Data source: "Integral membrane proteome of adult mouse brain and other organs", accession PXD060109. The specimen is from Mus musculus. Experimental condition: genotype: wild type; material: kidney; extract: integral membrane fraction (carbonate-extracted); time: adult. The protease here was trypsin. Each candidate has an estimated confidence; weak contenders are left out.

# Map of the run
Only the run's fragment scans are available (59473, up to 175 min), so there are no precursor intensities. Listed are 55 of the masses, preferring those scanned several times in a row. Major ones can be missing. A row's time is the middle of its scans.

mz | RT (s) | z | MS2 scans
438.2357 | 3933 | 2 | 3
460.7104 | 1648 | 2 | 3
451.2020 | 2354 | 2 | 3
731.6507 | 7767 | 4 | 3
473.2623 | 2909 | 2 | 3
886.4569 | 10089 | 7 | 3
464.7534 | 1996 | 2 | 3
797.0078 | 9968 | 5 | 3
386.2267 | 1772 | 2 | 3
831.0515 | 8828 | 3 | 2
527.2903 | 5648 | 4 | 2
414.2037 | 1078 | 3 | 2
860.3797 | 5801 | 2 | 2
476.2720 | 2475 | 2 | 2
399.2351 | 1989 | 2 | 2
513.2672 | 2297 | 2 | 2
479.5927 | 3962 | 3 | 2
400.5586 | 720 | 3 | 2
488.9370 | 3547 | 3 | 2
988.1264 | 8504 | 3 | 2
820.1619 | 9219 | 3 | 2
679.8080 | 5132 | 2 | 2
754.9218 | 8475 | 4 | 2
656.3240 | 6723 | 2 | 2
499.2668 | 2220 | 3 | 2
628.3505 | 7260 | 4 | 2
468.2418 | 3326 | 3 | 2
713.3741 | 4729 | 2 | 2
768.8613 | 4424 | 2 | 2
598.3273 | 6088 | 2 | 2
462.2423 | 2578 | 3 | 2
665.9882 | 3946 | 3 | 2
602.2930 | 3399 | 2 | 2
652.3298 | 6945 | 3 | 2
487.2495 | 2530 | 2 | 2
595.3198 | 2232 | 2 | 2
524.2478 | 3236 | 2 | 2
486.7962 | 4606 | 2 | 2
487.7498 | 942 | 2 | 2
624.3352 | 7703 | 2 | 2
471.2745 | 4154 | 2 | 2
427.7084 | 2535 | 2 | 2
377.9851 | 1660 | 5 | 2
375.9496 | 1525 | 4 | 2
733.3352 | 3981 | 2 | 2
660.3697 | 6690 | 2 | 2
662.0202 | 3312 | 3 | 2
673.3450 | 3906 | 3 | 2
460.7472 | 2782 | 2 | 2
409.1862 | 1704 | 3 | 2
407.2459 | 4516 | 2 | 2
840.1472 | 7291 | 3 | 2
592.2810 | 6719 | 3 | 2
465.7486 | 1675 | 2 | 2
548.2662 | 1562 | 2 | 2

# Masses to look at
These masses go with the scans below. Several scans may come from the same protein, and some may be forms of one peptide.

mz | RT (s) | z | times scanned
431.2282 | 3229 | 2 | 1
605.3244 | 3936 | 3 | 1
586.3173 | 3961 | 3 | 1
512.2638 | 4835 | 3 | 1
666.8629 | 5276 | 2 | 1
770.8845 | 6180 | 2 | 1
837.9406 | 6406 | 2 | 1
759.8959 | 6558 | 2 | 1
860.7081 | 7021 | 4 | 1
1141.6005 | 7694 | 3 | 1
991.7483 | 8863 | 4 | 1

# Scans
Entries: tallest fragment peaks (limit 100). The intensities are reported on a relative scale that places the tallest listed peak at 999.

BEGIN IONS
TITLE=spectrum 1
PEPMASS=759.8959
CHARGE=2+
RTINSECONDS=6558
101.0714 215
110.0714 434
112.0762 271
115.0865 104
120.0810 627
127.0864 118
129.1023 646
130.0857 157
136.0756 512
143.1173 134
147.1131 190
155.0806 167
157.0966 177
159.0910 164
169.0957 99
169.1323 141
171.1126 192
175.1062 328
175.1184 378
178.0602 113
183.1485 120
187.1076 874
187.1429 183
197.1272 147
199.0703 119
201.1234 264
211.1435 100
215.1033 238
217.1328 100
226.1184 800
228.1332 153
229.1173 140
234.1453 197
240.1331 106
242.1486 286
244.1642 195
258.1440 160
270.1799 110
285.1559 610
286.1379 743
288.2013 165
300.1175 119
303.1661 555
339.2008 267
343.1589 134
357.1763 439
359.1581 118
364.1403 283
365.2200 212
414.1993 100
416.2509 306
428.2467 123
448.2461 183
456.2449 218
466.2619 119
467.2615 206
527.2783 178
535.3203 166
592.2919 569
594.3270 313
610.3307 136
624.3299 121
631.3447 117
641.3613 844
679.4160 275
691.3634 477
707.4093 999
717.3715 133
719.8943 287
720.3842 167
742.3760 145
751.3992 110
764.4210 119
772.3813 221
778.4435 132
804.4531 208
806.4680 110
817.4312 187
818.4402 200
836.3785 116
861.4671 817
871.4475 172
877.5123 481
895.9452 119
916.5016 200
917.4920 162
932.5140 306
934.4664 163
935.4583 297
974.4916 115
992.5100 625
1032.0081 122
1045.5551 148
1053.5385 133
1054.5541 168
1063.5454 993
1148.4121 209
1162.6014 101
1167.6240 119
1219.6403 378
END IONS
Fragment annotation: 147.1131: y_1, 234.1453: y_2, 448.2461: y_4, 592.2919: y_6, 691.3634: y_7, 804.4531: y_8, 861.4671: y_9, 992.5100: y_10, 1063.5454: y_11, 1162.6014: y_12, 1219.6403: y_13, 610.3307: y_13++, 357.1763: b_4, 456.2449: b_5, 527.2783: b_6, 129.1023: y_1-H2O, 130.0857: y_1-NH3, 974.4916: y_10-H2O, 1045.5551: y_11-H2O, 1053.5385: b_12-H2O, 228.1332: GVA internal, 270.1799: IGV internal, 286.1379: DIG internal, 359.1581: VGSD internal
Proposed peptide: ADIGVAMGIVGSDVSK
Match probability: 99%
Competing matches: none found
Source protein: Sodium/potassium-transporting ATPase subunit alpha-1 (Atp1a1, Q8VDN2)

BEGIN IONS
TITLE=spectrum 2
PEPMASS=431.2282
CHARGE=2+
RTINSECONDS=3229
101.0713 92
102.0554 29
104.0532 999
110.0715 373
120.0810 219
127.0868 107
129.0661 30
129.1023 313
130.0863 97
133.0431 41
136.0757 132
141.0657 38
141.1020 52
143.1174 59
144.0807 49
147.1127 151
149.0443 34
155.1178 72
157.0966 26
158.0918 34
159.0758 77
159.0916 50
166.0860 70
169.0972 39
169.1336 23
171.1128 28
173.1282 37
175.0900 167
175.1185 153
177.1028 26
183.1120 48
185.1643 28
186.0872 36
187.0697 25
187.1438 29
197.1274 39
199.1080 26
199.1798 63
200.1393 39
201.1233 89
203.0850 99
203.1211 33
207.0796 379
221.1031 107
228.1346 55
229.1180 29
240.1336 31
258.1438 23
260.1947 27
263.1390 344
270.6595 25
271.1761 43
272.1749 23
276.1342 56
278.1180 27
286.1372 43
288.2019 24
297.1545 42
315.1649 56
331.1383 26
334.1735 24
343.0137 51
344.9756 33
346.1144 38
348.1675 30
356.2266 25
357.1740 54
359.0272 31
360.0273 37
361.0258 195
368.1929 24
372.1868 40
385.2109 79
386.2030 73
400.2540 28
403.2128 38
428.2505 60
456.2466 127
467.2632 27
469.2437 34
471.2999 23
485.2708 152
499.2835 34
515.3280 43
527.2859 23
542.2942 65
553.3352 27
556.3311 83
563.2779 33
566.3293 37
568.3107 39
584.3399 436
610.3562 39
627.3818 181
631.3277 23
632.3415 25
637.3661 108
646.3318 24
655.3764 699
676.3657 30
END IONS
Fragment annotation: 207.0796: y_2, 278.1180: y_3, 200.1393: b_2, 315.1649: b_3, 428.2505: b_4, 485.2708: b_5, 584.3399: b_6, 655.3764: b_7, 183.1120: b_2-NH3, 297.1545: b_3-H2O, 467.2632: b_5-H2O, 566.3293: b_6-H2O, 637.3661: b_7-H2O, 400.2540: a_4, 627.3818: a_7, 228.1346: GVA internal, 286.1372: DIG internal, 357.1740: ADIG internal, 385.2109: DIGV internal, 104.0532: M immonium
Proposed peptide: KADIGVAMG
Match probability: 99%
Competing matches: none found
Source protein: Sodium/potassium-transporting ATPase subunit alpha-1 (Atp1a1, Q8VDN2) (or a close relative)

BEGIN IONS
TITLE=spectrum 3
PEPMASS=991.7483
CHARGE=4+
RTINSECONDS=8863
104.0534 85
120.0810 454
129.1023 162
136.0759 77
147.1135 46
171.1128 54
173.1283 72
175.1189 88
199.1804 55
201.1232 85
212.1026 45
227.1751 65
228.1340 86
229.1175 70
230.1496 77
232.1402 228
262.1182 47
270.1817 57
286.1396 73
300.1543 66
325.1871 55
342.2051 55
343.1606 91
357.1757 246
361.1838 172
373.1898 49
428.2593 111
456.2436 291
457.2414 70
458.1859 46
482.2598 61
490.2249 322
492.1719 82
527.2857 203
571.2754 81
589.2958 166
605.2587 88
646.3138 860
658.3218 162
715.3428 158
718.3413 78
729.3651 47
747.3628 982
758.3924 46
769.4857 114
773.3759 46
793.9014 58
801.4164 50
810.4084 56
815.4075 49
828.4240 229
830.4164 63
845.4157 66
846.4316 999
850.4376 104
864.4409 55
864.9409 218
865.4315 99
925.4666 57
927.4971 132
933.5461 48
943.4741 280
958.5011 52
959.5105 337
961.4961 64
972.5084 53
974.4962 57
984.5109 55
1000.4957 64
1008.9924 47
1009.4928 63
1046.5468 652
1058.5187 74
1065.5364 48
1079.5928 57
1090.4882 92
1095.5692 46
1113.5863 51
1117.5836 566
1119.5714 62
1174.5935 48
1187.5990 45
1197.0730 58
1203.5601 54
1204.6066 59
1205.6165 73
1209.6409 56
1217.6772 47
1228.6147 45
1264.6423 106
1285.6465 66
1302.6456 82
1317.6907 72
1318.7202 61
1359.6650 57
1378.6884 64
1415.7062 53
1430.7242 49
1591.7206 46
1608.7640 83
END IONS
Relative to scan 1, the neutral mass is about 2445.19 Da heavier. Recurring here: that scan's b_4, b_5 and b_6.
Fragment annotation: 175.1189: y_1, 232.1402: y_2, 361.1838: y_3, 490.2249: y_4, 589.2958: y_5, 646.3138: y_6, 747.3628: y_7, 846.4316: y_8, 959.5105: y_9, 1046.5468: y_10, 1117.5836: y_11, 1264.6423: y_12, 1378.6884: y_13, 1608.7640: y_15, 974.4962: y_18++, 300.1543: b_3, 357.1757: b_4, 456.2436: b_5, 527.2857: b_6, 658.3218: b_7, 715.3428: b_8, 828.4240: b_9, 927.4971: b_10, 984.5109: b_11, 1285.6465: b_14, 850.4376: b_18++, 943.4741: b_20++, 1008.9924: b_21++, 1065.5364: b_22++, 571.2754: y_5-H2O, 729.3651: y_7-H2O, 1591.7206: y_15-NH3, 810.4084: b_9-H2O, 1415.7062: b_28-NH3++, 171.1128: IG internal, 173.1283: SI-CO internal, 199.1804: IL-CO internal, 201.1232: SI internal, 227.1751: IL internal, 228.1340: GVA internal, 229.1175: DI internal, 262.1182: NF internal, 270.1817: IGV internal, 286.1396: DIG internal, 373.1898: AMGI internal, 458.1859: LDDN internal, 492.1719: DDNF internal, 104.0534: M immonium, 120.0810: F immonium, 1009.4928: b_21++ iso1
Proposed peptide: ADIGVAMGIVGSDVSKQAADMILLDDNFASIVTGVEEGR
Match probability: 99%
Competing matches: none found
Source protein: Sodium/potassium-transporting ATPase subunit alpha-1 (Atp1a1, Q8VDN2)

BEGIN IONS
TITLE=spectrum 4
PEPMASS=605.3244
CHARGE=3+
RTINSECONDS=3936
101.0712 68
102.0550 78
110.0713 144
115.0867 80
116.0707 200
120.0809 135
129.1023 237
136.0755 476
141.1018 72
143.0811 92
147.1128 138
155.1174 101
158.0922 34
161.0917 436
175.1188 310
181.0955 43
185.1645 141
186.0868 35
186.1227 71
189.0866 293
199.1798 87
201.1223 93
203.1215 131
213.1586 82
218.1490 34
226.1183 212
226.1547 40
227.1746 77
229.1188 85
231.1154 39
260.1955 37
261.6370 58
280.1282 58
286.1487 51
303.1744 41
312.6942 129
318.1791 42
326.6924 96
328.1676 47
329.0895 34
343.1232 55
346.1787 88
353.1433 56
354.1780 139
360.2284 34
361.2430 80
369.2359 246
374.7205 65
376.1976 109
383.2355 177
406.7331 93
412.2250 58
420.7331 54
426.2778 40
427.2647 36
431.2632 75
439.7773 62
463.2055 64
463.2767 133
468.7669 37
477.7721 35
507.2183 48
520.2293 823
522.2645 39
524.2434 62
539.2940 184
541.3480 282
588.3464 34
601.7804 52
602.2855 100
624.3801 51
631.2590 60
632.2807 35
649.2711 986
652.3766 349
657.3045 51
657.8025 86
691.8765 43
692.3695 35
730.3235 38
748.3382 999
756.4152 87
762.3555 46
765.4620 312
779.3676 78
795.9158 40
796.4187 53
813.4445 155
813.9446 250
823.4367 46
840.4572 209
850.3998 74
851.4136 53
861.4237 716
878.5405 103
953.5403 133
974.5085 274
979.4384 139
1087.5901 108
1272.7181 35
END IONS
Fragment annotation: 175.1188: y_1, 303.1744: y_2, 463.2055: y_3, 520.2293: y_4, 649.2711: y_5, 748.3382: y_6, 861.4237: y_7, 974.5085: y_8, 1087.5901: y_9, 1272.7181: y_10, 813.4445: y_13++, 189.0866: b_2, 840.4572: b_7, 420.7331: b_7++, 953.5403: b_8, 158.0922: y_1-NH3, 286.1487: y_2-NH3, 631.2590: y_5-H2O, 730.3235: y_6-H2O, 691.8765: y_11-H2O++, 692.3695: y_11-NH3++, 524.2434: b_5-H2O, 823.4367: b_7-NH3, 161.0917: a_2, 185.1645: IV-CO internal, 199.1798: LI-CO internal, 201.1223: VE-CO internal, 213.1586: IV internal, 226.1183: PQ internal, 227.1746: LI internal, 229.1188: VE internal, 354.1780: PQQ internal, 427.2647: QK[Carbamidomethyl]L internal, 539.2940: PQQK[Carbamidomethyl] internal, 652.3766: PQQK[Carbamidomethyl]L internal, 765.4620: PQQK[Carbamidomethyl]LI internal, 101.0712: Q immonium, 102.0550: E immonium, 813.9446: y_13++ iso1
Proposed peptide: TSPQQK[Carbamidomethyl]LIIVEGC[Carbamidomethyl]QR
Match probability: 90%
Competing matches: none found
Source protein: Sodium/potassium-transporting ATPase subunit alpha-1 (Atp1a1, Q8VDN2) (or a close relative)

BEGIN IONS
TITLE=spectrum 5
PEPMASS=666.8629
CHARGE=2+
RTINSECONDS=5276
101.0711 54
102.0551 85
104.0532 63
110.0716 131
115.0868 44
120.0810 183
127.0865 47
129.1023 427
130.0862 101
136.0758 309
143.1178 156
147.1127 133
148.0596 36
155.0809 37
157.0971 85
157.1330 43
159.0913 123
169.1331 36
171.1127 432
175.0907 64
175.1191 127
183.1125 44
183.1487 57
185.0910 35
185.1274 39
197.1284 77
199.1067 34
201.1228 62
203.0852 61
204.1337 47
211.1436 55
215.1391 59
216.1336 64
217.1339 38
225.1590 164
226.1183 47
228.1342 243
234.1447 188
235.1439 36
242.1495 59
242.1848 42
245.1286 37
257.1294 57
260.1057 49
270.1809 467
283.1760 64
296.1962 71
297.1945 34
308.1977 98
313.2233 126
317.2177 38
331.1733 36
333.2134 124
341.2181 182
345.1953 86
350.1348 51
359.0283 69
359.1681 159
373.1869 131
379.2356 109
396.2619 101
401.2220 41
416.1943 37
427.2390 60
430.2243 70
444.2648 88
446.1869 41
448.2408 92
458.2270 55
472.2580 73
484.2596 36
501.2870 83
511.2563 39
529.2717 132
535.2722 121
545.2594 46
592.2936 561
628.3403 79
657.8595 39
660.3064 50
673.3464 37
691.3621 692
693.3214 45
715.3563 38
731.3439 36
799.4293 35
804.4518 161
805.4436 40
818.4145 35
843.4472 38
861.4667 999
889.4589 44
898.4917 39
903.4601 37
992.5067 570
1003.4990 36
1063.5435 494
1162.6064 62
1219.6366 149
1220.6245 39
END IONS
Against scan 1, this peptide measures about 186.07 Da lighter. Shared peaks include that scan's y_6, y_7, y_8, y_9, y_10, y_11, y_12 and y_13. Shifted by that mass: scan 1's b_4 to 171.1127 (b_2 here), b_5 to 270.1809 (b_3 here), b_6 to 341.2181 (b_4 here).
Fragment annotation: 147.1127: y_1, 234.1447: y_2, 333.2134: y_3, 448.2408: y_4, 535.2722: y_5, 592.2936: y_6, 691.3621: y_7, 804.4518: y_8, 861.4667: y_9, 992.5067: y_10, 1063.5435: y_11, 1162.6064: y_12, 1219.6366: y_13, 171.1127: b_2, 270.1809: b_3, 341.2181: b_4, 472.2580: b_5, 129.1023: y_1-H2O, 130.0862: y_1-NH3, 216.1336: y_2-H2O, 673.3464: y_7-H2O, 143.1178: a_2, 242.1848: a_3, 313.2233: a_4, 444.2648: a_5, 657.8595: precursor-H2O++, 157.0971: GV internal, 175.0907: AM-CO internal, 203.0852: AM internal, 228.1342: GVA internal, 260.1057: AMG internal, 401.2220: MGIV internal, 104.0532: M immonium
Proposed peptide: IGVAMGIVGSDVSK
Match probability: 99%
Competing matches: none found
Source protein: Sodium/potassium-transporting ATPase subunit alpha-1 (Atp1a1, Q8VDN2)

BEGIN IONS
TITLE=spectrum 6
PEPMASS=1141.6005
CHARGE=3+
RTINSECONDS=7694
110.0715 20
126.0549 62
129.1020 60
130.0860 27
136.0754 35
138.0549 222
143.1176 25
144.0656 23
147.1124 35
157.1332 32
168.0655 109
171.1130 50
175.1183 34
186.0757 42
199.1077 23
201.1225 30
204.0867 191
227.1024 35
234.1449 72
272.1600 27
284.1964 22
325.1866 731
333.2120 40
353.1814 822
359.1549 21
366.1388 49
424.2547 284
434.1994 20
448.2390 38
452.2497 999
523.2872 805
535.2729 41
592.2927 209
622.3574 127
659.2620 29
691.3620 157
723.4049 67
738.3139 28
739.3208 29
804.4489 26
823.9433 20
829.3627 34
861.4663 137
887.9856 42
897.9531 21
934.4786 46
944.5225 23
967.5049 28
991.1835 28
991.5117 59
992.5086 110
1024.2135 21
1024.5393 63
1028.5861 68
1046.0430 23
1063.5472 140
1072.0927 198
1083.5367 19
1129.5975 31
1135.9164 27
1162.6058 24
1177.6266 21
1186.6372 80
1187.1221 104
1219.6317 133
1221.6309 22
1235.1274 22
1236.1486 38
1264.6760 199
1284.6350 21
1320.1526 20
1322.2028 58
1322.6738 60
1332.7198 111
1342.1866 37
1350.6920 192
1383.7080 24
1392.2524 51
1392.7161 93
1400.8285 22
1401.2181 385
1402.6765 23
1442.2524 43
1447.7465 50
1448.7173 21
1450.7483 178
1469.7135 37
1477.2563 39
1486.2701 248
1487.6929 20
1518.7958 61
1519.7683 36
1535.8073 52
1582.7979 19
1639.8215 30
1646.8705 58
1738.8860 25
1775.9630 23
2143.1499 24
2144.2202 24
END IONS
Relative to scan 1, this peptide measures about 1904.00 Da heavier. The peaks in common include that scan's y_6, y_7, y_8, y_9, y_10, y_11, y_12 and y_13.
Fragment annotation: 147.1124: y_1, 234.1449: y_2, 333.2120: y_3, 448.2390: y_4, 535.2729: y_5, 592.2927: y_6, 691.3620: y_7, 804.4489: y_8, 861.4663: y_9, 992.5086: y_10, 1063.5472: y_11, 1162.6058: y_12, 1219.6317: y_13, 1332.7198: y_14, 1447.7465: y_15, 1518.7958: y_16, 1646.8705: y_17, 823.9433: y_17++, 887.9856: y_18++, 944.5225: y_19++, 1028.5861: y_21++, 2143.1499: y_22, 1072.0927: y_22++, 1129.5975: y_23++, 1186.6372: y_24++, 1236.1486: y_25++, 1264.6760: y_26++, 1322.2028: y_27++, 1350.6920: y_28++, 1401.2181: y_29++, 1450.7483: y_30++, 1486.2701: y_31++, 1535.8073: y_32++, 353.1814: b_4, 452.2497: b_5, 523.2872: b_6, 622.3574: b_7, 723.4049: b_8, 1046.0430: b_22++, 129.1020: y_1-H2O, 130.0860: y_1-NH3, 1177.6266: y_24-H2O++, 1342.1866: y_28-NH3++, 1392.7161: y_29-NH3++, 1442.2524: y_30-NH3++, 1477.2563: y_31-H2O++, 325.1866: a_4, 424.2547: a_5, 1135.9164: precursor-NH3+++, 143.1176: VA-CO internal, 171.1130: VA internal, 201.1225: VT internal, 272.1600: AVT internal, 284.1964: AIV internal, 359.1549: VGSD internal
Proposed peptide: [Gln->pyro-Glu]-QGAIVAVTGDGVNDSPALKKADIGVAMGIVGSDVSK
Match probability: 99%
Competing matches: none found
Source protein: Sodium/potassium-transporting ATPase subunit alpha-1 (Atp1a1, Q8VDN2)

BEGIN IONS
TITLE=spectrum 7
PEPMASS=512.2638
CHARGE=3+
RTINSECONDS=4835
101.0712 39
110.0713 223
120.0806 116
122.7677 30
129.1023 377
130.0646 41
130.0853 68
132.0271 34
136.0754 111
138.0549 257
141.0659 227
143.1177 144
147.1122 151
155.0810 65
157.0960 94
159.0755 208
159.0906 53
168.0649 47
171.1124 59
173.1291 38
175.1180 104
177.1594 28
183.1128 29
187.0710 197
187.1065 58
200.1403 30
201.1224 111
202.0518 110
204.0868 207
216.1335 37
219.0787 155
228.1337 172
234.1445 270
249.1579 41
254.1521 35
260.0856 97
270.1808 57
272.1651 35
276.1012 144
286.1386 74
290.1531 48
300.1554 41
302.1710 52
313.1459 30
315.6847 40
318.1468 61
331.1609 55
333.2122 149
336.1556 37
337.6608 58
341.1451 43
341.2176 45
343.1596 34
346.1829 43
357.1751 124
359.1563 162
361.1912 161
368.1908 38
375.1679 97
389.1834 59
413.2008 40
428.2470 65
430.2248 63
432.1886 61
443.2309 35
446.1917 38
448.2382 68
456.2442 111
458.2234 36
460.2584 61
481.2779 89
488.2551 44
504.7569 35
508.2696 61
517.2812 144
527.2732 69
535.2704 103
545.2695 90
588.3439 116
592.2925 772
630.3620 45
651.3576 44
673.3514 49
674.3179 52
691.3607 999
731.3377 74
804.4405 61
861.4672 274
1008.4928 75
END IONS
Compared with scan 1, the neutral mass is about 15.99 Da heavier. Recurring here: that scan's b_5, y_1, y_2, y_4, y_6, y_7, y_8 and y_9. Moved by the same mass: scan 1's y_10 to 1008.4928.
Fragment annotation: 147.1122: y_1, 234.1445: y_2, 333.2122: y_3, 448.2382: y_4, 535.2704: y_5, 592.2925: y_6, 691.3607: y_7, 346.1829: y_7++, 804.4405: y_8, 861.4672: y_9, 1008.4928: y_10, 504.7569: y_10++, 187.0710: b_2, 300.1554: b_3, 357.1751: b_4, 456.2442: b_5, 674.3179: b_7, 731.3377: b_8, 129.1023: y_1-H2O, 130.0853: y_1-NH3, 216.1335: y_2-H2O, 430.2248: y_4-H2O, 673.3514: y_7-H2O, 159.0755: a_2, 428.2470: a_5, 143.1177: IG-CO internal, 157.0960: GV internal, 171.1124: IG internal, 187.1065: VS internal, 219.0787: AM[Oxidation] internal, 228.1337: GVA internal, 260.0856: GSD internal, 270.1808: IGV internal, 276.1012: AM[Oxidation]G internal, 286.1386: DIG internal, 318.1468: VAM[Oxidation] internal, 341.2176: IGVA internal, 359.1563: VGSD internal, 375.1679: GVAM[Oxidation] internal, 389.1834: AM[Oxidation]GI internal
Proposed peptide: ADIGVAM[Oxidation]GIVGSDVSK
Match probability: 99%
Competing matches: none found
Source protein: Sodium/potassium-transporting ATPase subunit alpha-1 (Atp1a1, Q8VDN2)

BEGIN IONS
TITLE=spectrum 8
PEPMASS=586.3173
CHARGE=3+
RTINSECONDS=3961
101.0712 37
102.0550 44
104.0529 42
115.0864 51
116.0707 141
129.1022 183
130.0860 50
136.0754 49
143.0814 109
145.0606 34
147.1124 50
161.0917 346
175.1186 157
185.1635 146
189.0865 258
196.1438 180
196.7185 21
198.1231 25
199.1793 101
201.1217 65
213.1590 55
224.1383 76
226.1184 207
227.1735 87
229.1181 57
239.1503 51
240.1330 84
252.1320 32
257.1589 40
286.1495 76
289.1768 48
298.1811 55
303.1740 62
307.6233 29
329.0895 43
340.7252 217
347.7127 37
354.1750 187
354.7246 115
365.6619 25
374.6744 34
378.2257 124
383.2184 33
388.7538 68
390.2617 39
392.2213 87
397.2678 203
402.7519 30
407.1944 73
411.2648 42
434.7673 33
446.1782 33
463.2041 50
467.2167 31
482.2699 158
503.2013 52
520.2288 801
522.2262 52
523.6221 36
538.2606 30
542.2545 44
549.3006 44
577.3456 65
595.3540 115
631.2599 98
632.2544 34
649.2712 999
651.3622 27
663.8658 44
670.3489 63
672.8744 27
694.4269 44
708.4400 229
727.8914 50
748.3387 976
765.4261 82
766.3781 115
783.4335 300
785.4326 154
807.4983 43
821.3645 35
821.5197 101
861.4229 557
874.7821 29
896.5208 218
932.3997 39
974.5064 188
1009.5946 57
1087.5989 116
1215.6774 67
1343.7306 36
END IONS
Against scan 4, this peptide measures about 57.02 Da lighter. The peaks in common include scan 4's y_2, y_3, y_4, y_5, y_6, y_7, y_8 and y_9. Shifted by that mass, divided by the ion's charge: that scan's b_7 to 783.4335, b_7++ to 392.2213, b_8 to 896.5208, y_10 to 1215.6774.
Fragment annotation: 175.1186: y_1, 303.1740: y_2, 463.2041: y_3, 520.2288: y_4, 649.2712: y_5, 748.3387: y_6, 374.6744: y_6++, 861.4229: y_7, 974.5064: y_8, 1087.5989: y_9, 1215.6774: y_10, 1343.7306: y_11, 523.6221: y_13+++, 189.0865: b_2, 542.2545: b_5, 670.3489: b_6, 783.4335: b_7, 392.2213: b_7++, 896.5208: b_8, 1009.5946: b_9, 727.8914: b_13++, 286.1495: y_2-NH3, 446.1782: y_3-NH3, 503.2013: y_4-NH3, 631.2599: y_5-H2O, 663.8658: y_11-NH3++, 765.4261: b_7-H2O, 383.2184: b_7-H2O++, 161.0917: a_2, 185.1635: IV-CO internal, 198.1231: PQ-CO internal, 199.1793: LI-CO internal, 201.1217: VE-CO internal, 213.1590: IV internal, 226.1184: PQ internal, 227.1735: LI internal, 229.1181: VE internal, 257.1589: QK internal, 354.1750: PQQ internal, 482.2699: PQQK internal, 595.3540: PQQKL internal, 708.4400: PQQKLI internal, 101.0712: Q immonium, 102.0550: E immonium
Proposed peptide: TSPQQKLIIVEGC[Carbamidomethyl]QR
Match probability: 99%
Competing matches: none found
Source protein: Sodium/potassium-transporting ATPase subunit alpha-1 (Atp1a1, Q8VDN2) (or a close relative)

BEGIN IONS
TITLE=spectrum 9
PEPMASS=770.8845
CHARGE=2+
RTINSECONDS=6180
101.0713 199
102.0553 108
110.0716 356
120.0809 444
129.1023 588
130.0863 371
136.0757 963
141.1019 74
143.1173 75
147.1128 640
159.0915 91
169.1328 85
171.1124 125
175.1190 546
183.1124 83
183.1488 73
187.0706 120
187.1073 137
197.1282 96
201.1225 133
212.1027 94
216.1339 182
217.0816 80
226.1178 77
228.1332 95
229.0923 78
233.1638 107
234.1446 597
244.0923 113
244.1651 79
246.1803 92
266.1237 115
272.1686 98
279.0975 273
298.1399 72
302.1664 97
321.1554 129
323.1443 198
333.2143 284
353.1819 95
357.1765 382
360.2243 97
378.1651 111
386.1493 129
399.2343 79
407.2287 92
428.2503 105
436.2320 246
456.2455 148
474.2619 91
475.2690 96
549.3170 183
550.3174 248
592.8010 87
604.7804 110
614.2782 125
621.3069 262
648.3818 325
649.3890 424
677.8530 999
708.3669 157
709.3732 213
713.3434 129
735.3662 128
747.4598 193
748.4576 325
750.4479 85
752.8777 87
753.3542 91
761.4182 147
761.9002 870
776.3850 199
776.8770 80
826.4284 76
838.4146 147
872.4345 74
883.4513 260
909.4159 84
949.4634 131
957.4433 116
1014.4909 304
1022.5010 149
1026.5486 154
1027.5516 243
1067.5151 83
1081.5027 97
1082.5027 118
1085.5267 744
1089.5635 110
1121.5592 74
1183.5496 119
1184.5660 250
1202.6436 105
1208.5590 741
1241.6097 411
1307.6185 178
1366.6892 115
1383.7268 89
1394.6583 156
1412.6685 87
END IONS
Against scan 1, this peptide measures about 21.98 Da heavier. Recurring here: that scan's b_4, b_5, y_1 and y_2. Shifted by that mass: scan 1's y_6 to 614.2782, y_7 to 713.3434, y_8 to 826.4284, y_9 to 883.4513, y_10 to 1014.4909.
Fragment annotation: 147.1128: y_1, 234.1446: y_2, 333.2143: y_3, 614.2782: y_6, 713.3434: y_7, 826.4284: y_8, 883.4513: y_9, 1014.4909: y_10, 1085.5267: y_11, 592.8010: y_12++, 1241.6097: y_13, 621.3069: y_13++, 677.8530: y_14++, 735.3662: y_15++, 187.0706: b_2, 357.1765: b_4, 456.2455: b_5, 1208.5590: b_13, 1307.6185: b_14, 1394.6583: b_15, 129.1023: y_1-H2O, 130.0863: y_1-NH3, 216.1339: y_2-H2O, 1067.5151: y_11-H2O, 428.2503: a_5, 228.1332: GVA internal
Proposed peptide: ADIGVAMGIVGSDVSK + a sodium ion in place of a proton (+21.982 Da) (site open)
Match probability: 90%
Competing matches: none found
Source protein: Sodium/potassium-transporting ATPase subunit alpha-1 (Atp1a1, Q8VDN2)

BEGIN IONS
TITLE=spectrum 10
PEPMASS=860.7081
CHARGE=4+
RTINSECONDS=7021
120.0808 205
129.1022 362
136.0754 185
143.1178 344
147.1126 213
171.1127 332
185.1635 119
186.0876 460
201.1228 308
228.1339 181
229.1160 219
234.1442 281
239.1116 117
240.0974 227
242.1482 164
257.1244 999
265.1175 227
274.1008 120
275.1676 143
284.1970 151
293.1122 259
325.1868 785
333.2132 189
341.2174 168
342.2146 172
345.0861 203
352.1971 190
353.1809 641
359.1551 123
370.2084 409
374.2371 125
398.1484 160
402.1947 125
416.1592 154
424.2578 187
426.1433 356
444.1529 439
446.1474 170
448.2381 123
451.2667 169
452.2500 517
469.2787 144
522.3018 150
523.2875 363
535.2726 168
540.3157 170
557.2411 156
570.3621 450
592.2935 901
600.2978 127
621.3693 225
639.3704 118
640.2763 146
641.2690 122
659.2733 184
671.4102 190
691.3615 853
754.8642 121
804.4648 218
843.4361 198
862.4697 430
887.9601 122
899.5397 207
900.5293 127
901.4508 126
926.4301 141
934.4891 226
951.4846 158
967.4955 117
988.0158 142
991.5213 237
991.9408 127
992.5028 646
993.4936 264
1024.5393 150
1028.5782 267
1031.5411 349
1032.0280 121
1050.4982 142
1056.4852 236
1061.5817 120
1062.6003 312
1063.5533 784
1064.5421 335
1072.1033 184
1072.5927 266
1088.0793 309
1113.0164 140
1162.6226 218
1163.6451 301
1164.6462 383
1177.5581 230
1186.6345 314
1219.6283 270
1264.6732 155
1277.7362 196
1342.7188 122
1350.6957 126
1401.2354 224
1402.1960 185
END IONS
Compared with scan 6, this peptide measures about 17.02 Da heavier. The peaks in common include scan 6's y_12, y_13, y_21++, y_22++, y_24++, y_26++, y_28++ and y_29++. Moved by the same mass: that scan's b_4 to 370.2084, b_5 to 469.2787, b_6 to 540.3157, b_7 to 639.3704.
Fragment annotation: 147.1126: y_1, 234.1442: y_2, 333.2132: y_3, 448.2381: y_4, 535.2726: y_5, 592.2935: y_6, 691.3615: y_7, 992.5028: y_10, 1063.5533: y_11, 1162.6226: y_12, 1219.6283: y_13, 1028.5782: y_21++, 1072.1033: y_22++, 1186.6345: y_24++, 1264.6732: y_26++, 843.4361: y_26+++, 1350.6957: y_28++, 1401.2354: y_29++, 934.4891: y_29+++, 967.4955: y_30+++, 186.0876: b_2, 257.1244: b_3, 370.2084: b_4, 469.2787: b_5, 540.3157: b_6, 639.3704: b_7, 129.1022: y_1-H2O, 239.1116: b_3-H2O, 240.0974: b_3-NH3, 352.1971: b_4-H2O, 353.1809: b_4-NH3, 451.2667: b_5-H2O, 452.2500: b_5-NH3, 522.3018: b_6-H2O, 523.2875: b_6-NH3, 621.3693: b_7-H2O, 951.4846: b_11-H2O, 988.0158: b_21-H2O++, 342.2146: a_4, 143.1178: VA-CO internal, 171.1127: VA internal, 201.1228: VT internal, 228.1339: GVA internal, 229.1160: DI internal, 242.1482: GAI internal, 274.1008: TGD internal, 284.1970: AIV internal, 341.2174: GAIV internal, 359.1551: VGSD internal
Proposed peptide: QGAIVAVTGDGVNDSPALKKADIGVAMGIVGSDVSK
Match probability: 99%
Competing matches: none found
Source protein: Sodium/potassium-transporting ATPase subunit alpha-1 (Atp1a1, Q8VDN2)

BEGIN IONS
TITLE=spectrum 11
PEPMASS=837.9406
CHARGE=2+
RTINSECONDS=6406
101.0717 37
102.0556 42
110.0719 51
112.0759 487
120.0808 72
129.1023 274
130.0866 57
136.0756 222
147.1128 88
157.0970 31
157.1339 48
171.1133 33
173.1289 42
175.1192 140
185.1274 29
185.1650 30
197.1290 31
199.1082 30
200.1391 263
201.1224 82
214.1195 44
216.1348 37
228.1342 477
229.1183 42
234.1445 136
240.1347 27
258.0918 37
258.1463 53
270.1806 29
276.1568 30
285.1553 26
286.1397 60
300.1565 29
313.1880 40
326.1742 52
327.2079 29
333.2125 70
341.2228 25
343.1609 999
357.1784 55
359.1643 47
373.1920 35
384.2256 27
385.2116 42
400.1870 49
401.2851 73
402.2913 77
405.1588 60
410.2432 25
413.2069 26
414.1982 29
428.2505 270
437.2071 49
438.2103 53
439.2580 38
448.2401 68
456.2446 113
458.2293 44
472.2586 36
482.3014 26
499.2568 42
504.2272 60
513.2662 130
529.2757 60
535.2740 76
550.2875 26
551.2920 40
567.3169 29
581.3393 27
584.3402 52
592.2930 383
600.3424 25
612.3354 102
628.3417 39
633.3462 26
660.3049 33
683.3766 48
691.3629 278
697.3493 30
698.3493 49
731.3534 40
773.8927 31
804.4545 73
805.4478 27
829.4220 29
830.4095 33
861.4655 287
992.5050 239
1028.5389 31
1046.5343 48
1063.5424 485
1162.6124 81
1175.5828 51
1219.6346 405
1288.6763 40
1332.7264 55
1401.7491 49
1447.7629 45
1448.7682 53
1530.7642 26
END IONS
Against scan 1, this peptide measures about 156.09 Da heavier. Shared peaks include that scan's y_4, y_6, y_7, y_9, y_10, y_11, y_12 and y_13. Moved by the same mass: scan 1's b_4 to 513.2662 (b_5 here), b_5 to 612.3354 (b_6 here), b_6 to 683.3766 (b_7 here).
Fragment annotation: 147.1128: y_1, 234.1445: y_2, 333.2125: y_3, 448.2401: y_4, 535.2740: y_5, 592.2930: y_6, 691.3629: y_7, 861.4655: y_9, 992.5050: y_10, 1063.5424: y_11, 1162.6124: y_12, 1219.6346: y_13, 1332.7264: y_14, 228.1342: b_2, 343.1609: b_3, 456.2446: b_4, 513.2662: b_5, 612.3354: b_6, 683.3766: b_7, 130.0866: y_1-NH3, 216.1348: y_2-H2O, 129.1023: a_1, 200.1391: a_2, 428.2505: a_4, 584.3402: a_6, 829.4220: precursor-NH3++, 157.0970: GV internal, 171.1133: IG internal, 201.1224: DI-CO internal, 229.1183: DI internal, 270.1806: IGV internal, 286.1397: DIG internal, 300.1565: ADI internal, 357.1784: ADIG internal, 373.1920: AMGI internal
Proposed peptide: K[Formyl]ADIGVAMGIVGSDVSK
Match probability: 90%
Competing matches: none found
Source protein: Sodium/potassium-transporting ATPase subunit alpha-1 (Atp1a1, Q8VDN2)

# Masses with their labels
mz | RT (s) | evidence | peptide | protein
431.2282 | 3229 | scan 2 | KADIGVAMG | Atp1a1 (or a close relative)
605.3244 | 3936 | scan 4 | TSPQQK[Carbamidomethyl]LIIVEGC[Carbamidomethyl]QR | Atp1a1 (or a close relative)
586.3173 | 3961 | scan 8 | TSPQQKLIIVEGC[Carbamidomethyl]QR | Atp1a1 (or a close relative)
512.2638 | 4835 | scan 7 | ADIGVAM[Oxidation]GIVGSDVSK | Atp1a1
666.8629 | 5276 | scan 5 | IGVAMGIVGSDVSK | Atp1a1
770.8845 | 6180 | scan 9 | ADIGVAMGIVGSDVSK plus a sodium ion in place of a proton (+21.982 Da), site not determined | Atp1a1
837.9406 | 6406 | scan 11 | K[Formyl]ADIGVAMGIVGSDVSK | Atp1a1
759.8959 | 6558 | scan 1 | ADIGVAMGIVGSDVSK | Atp1a1
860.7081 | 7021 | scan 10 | QGAIVAVTGDGVNDSPALKKADIGVAMGIVGSDVSK | Atp1a1
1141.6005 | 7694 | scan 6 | [Gln->pyro-Glu]-QGAIVAVTGDGVNDSPALKKADIGVAMGIVGSDVSK | Atp1a1
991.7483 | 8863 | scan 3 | ADIGVAMGIVGSDVSKQAADMILLDDNFASIVTGVEEGR | Atp1a1

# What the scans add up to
- Scans 1, 2, 3, 4, 5, 6, 7, 8, 9, 10 and 11: 7 peptides of Sodium/potassium-transporting ATPase subunit alpha-1 (Atp1a1, Q8VDN2). These scans cover residues 693-766 of its 1023 residues. 2 of the peptides could also come from a close relative.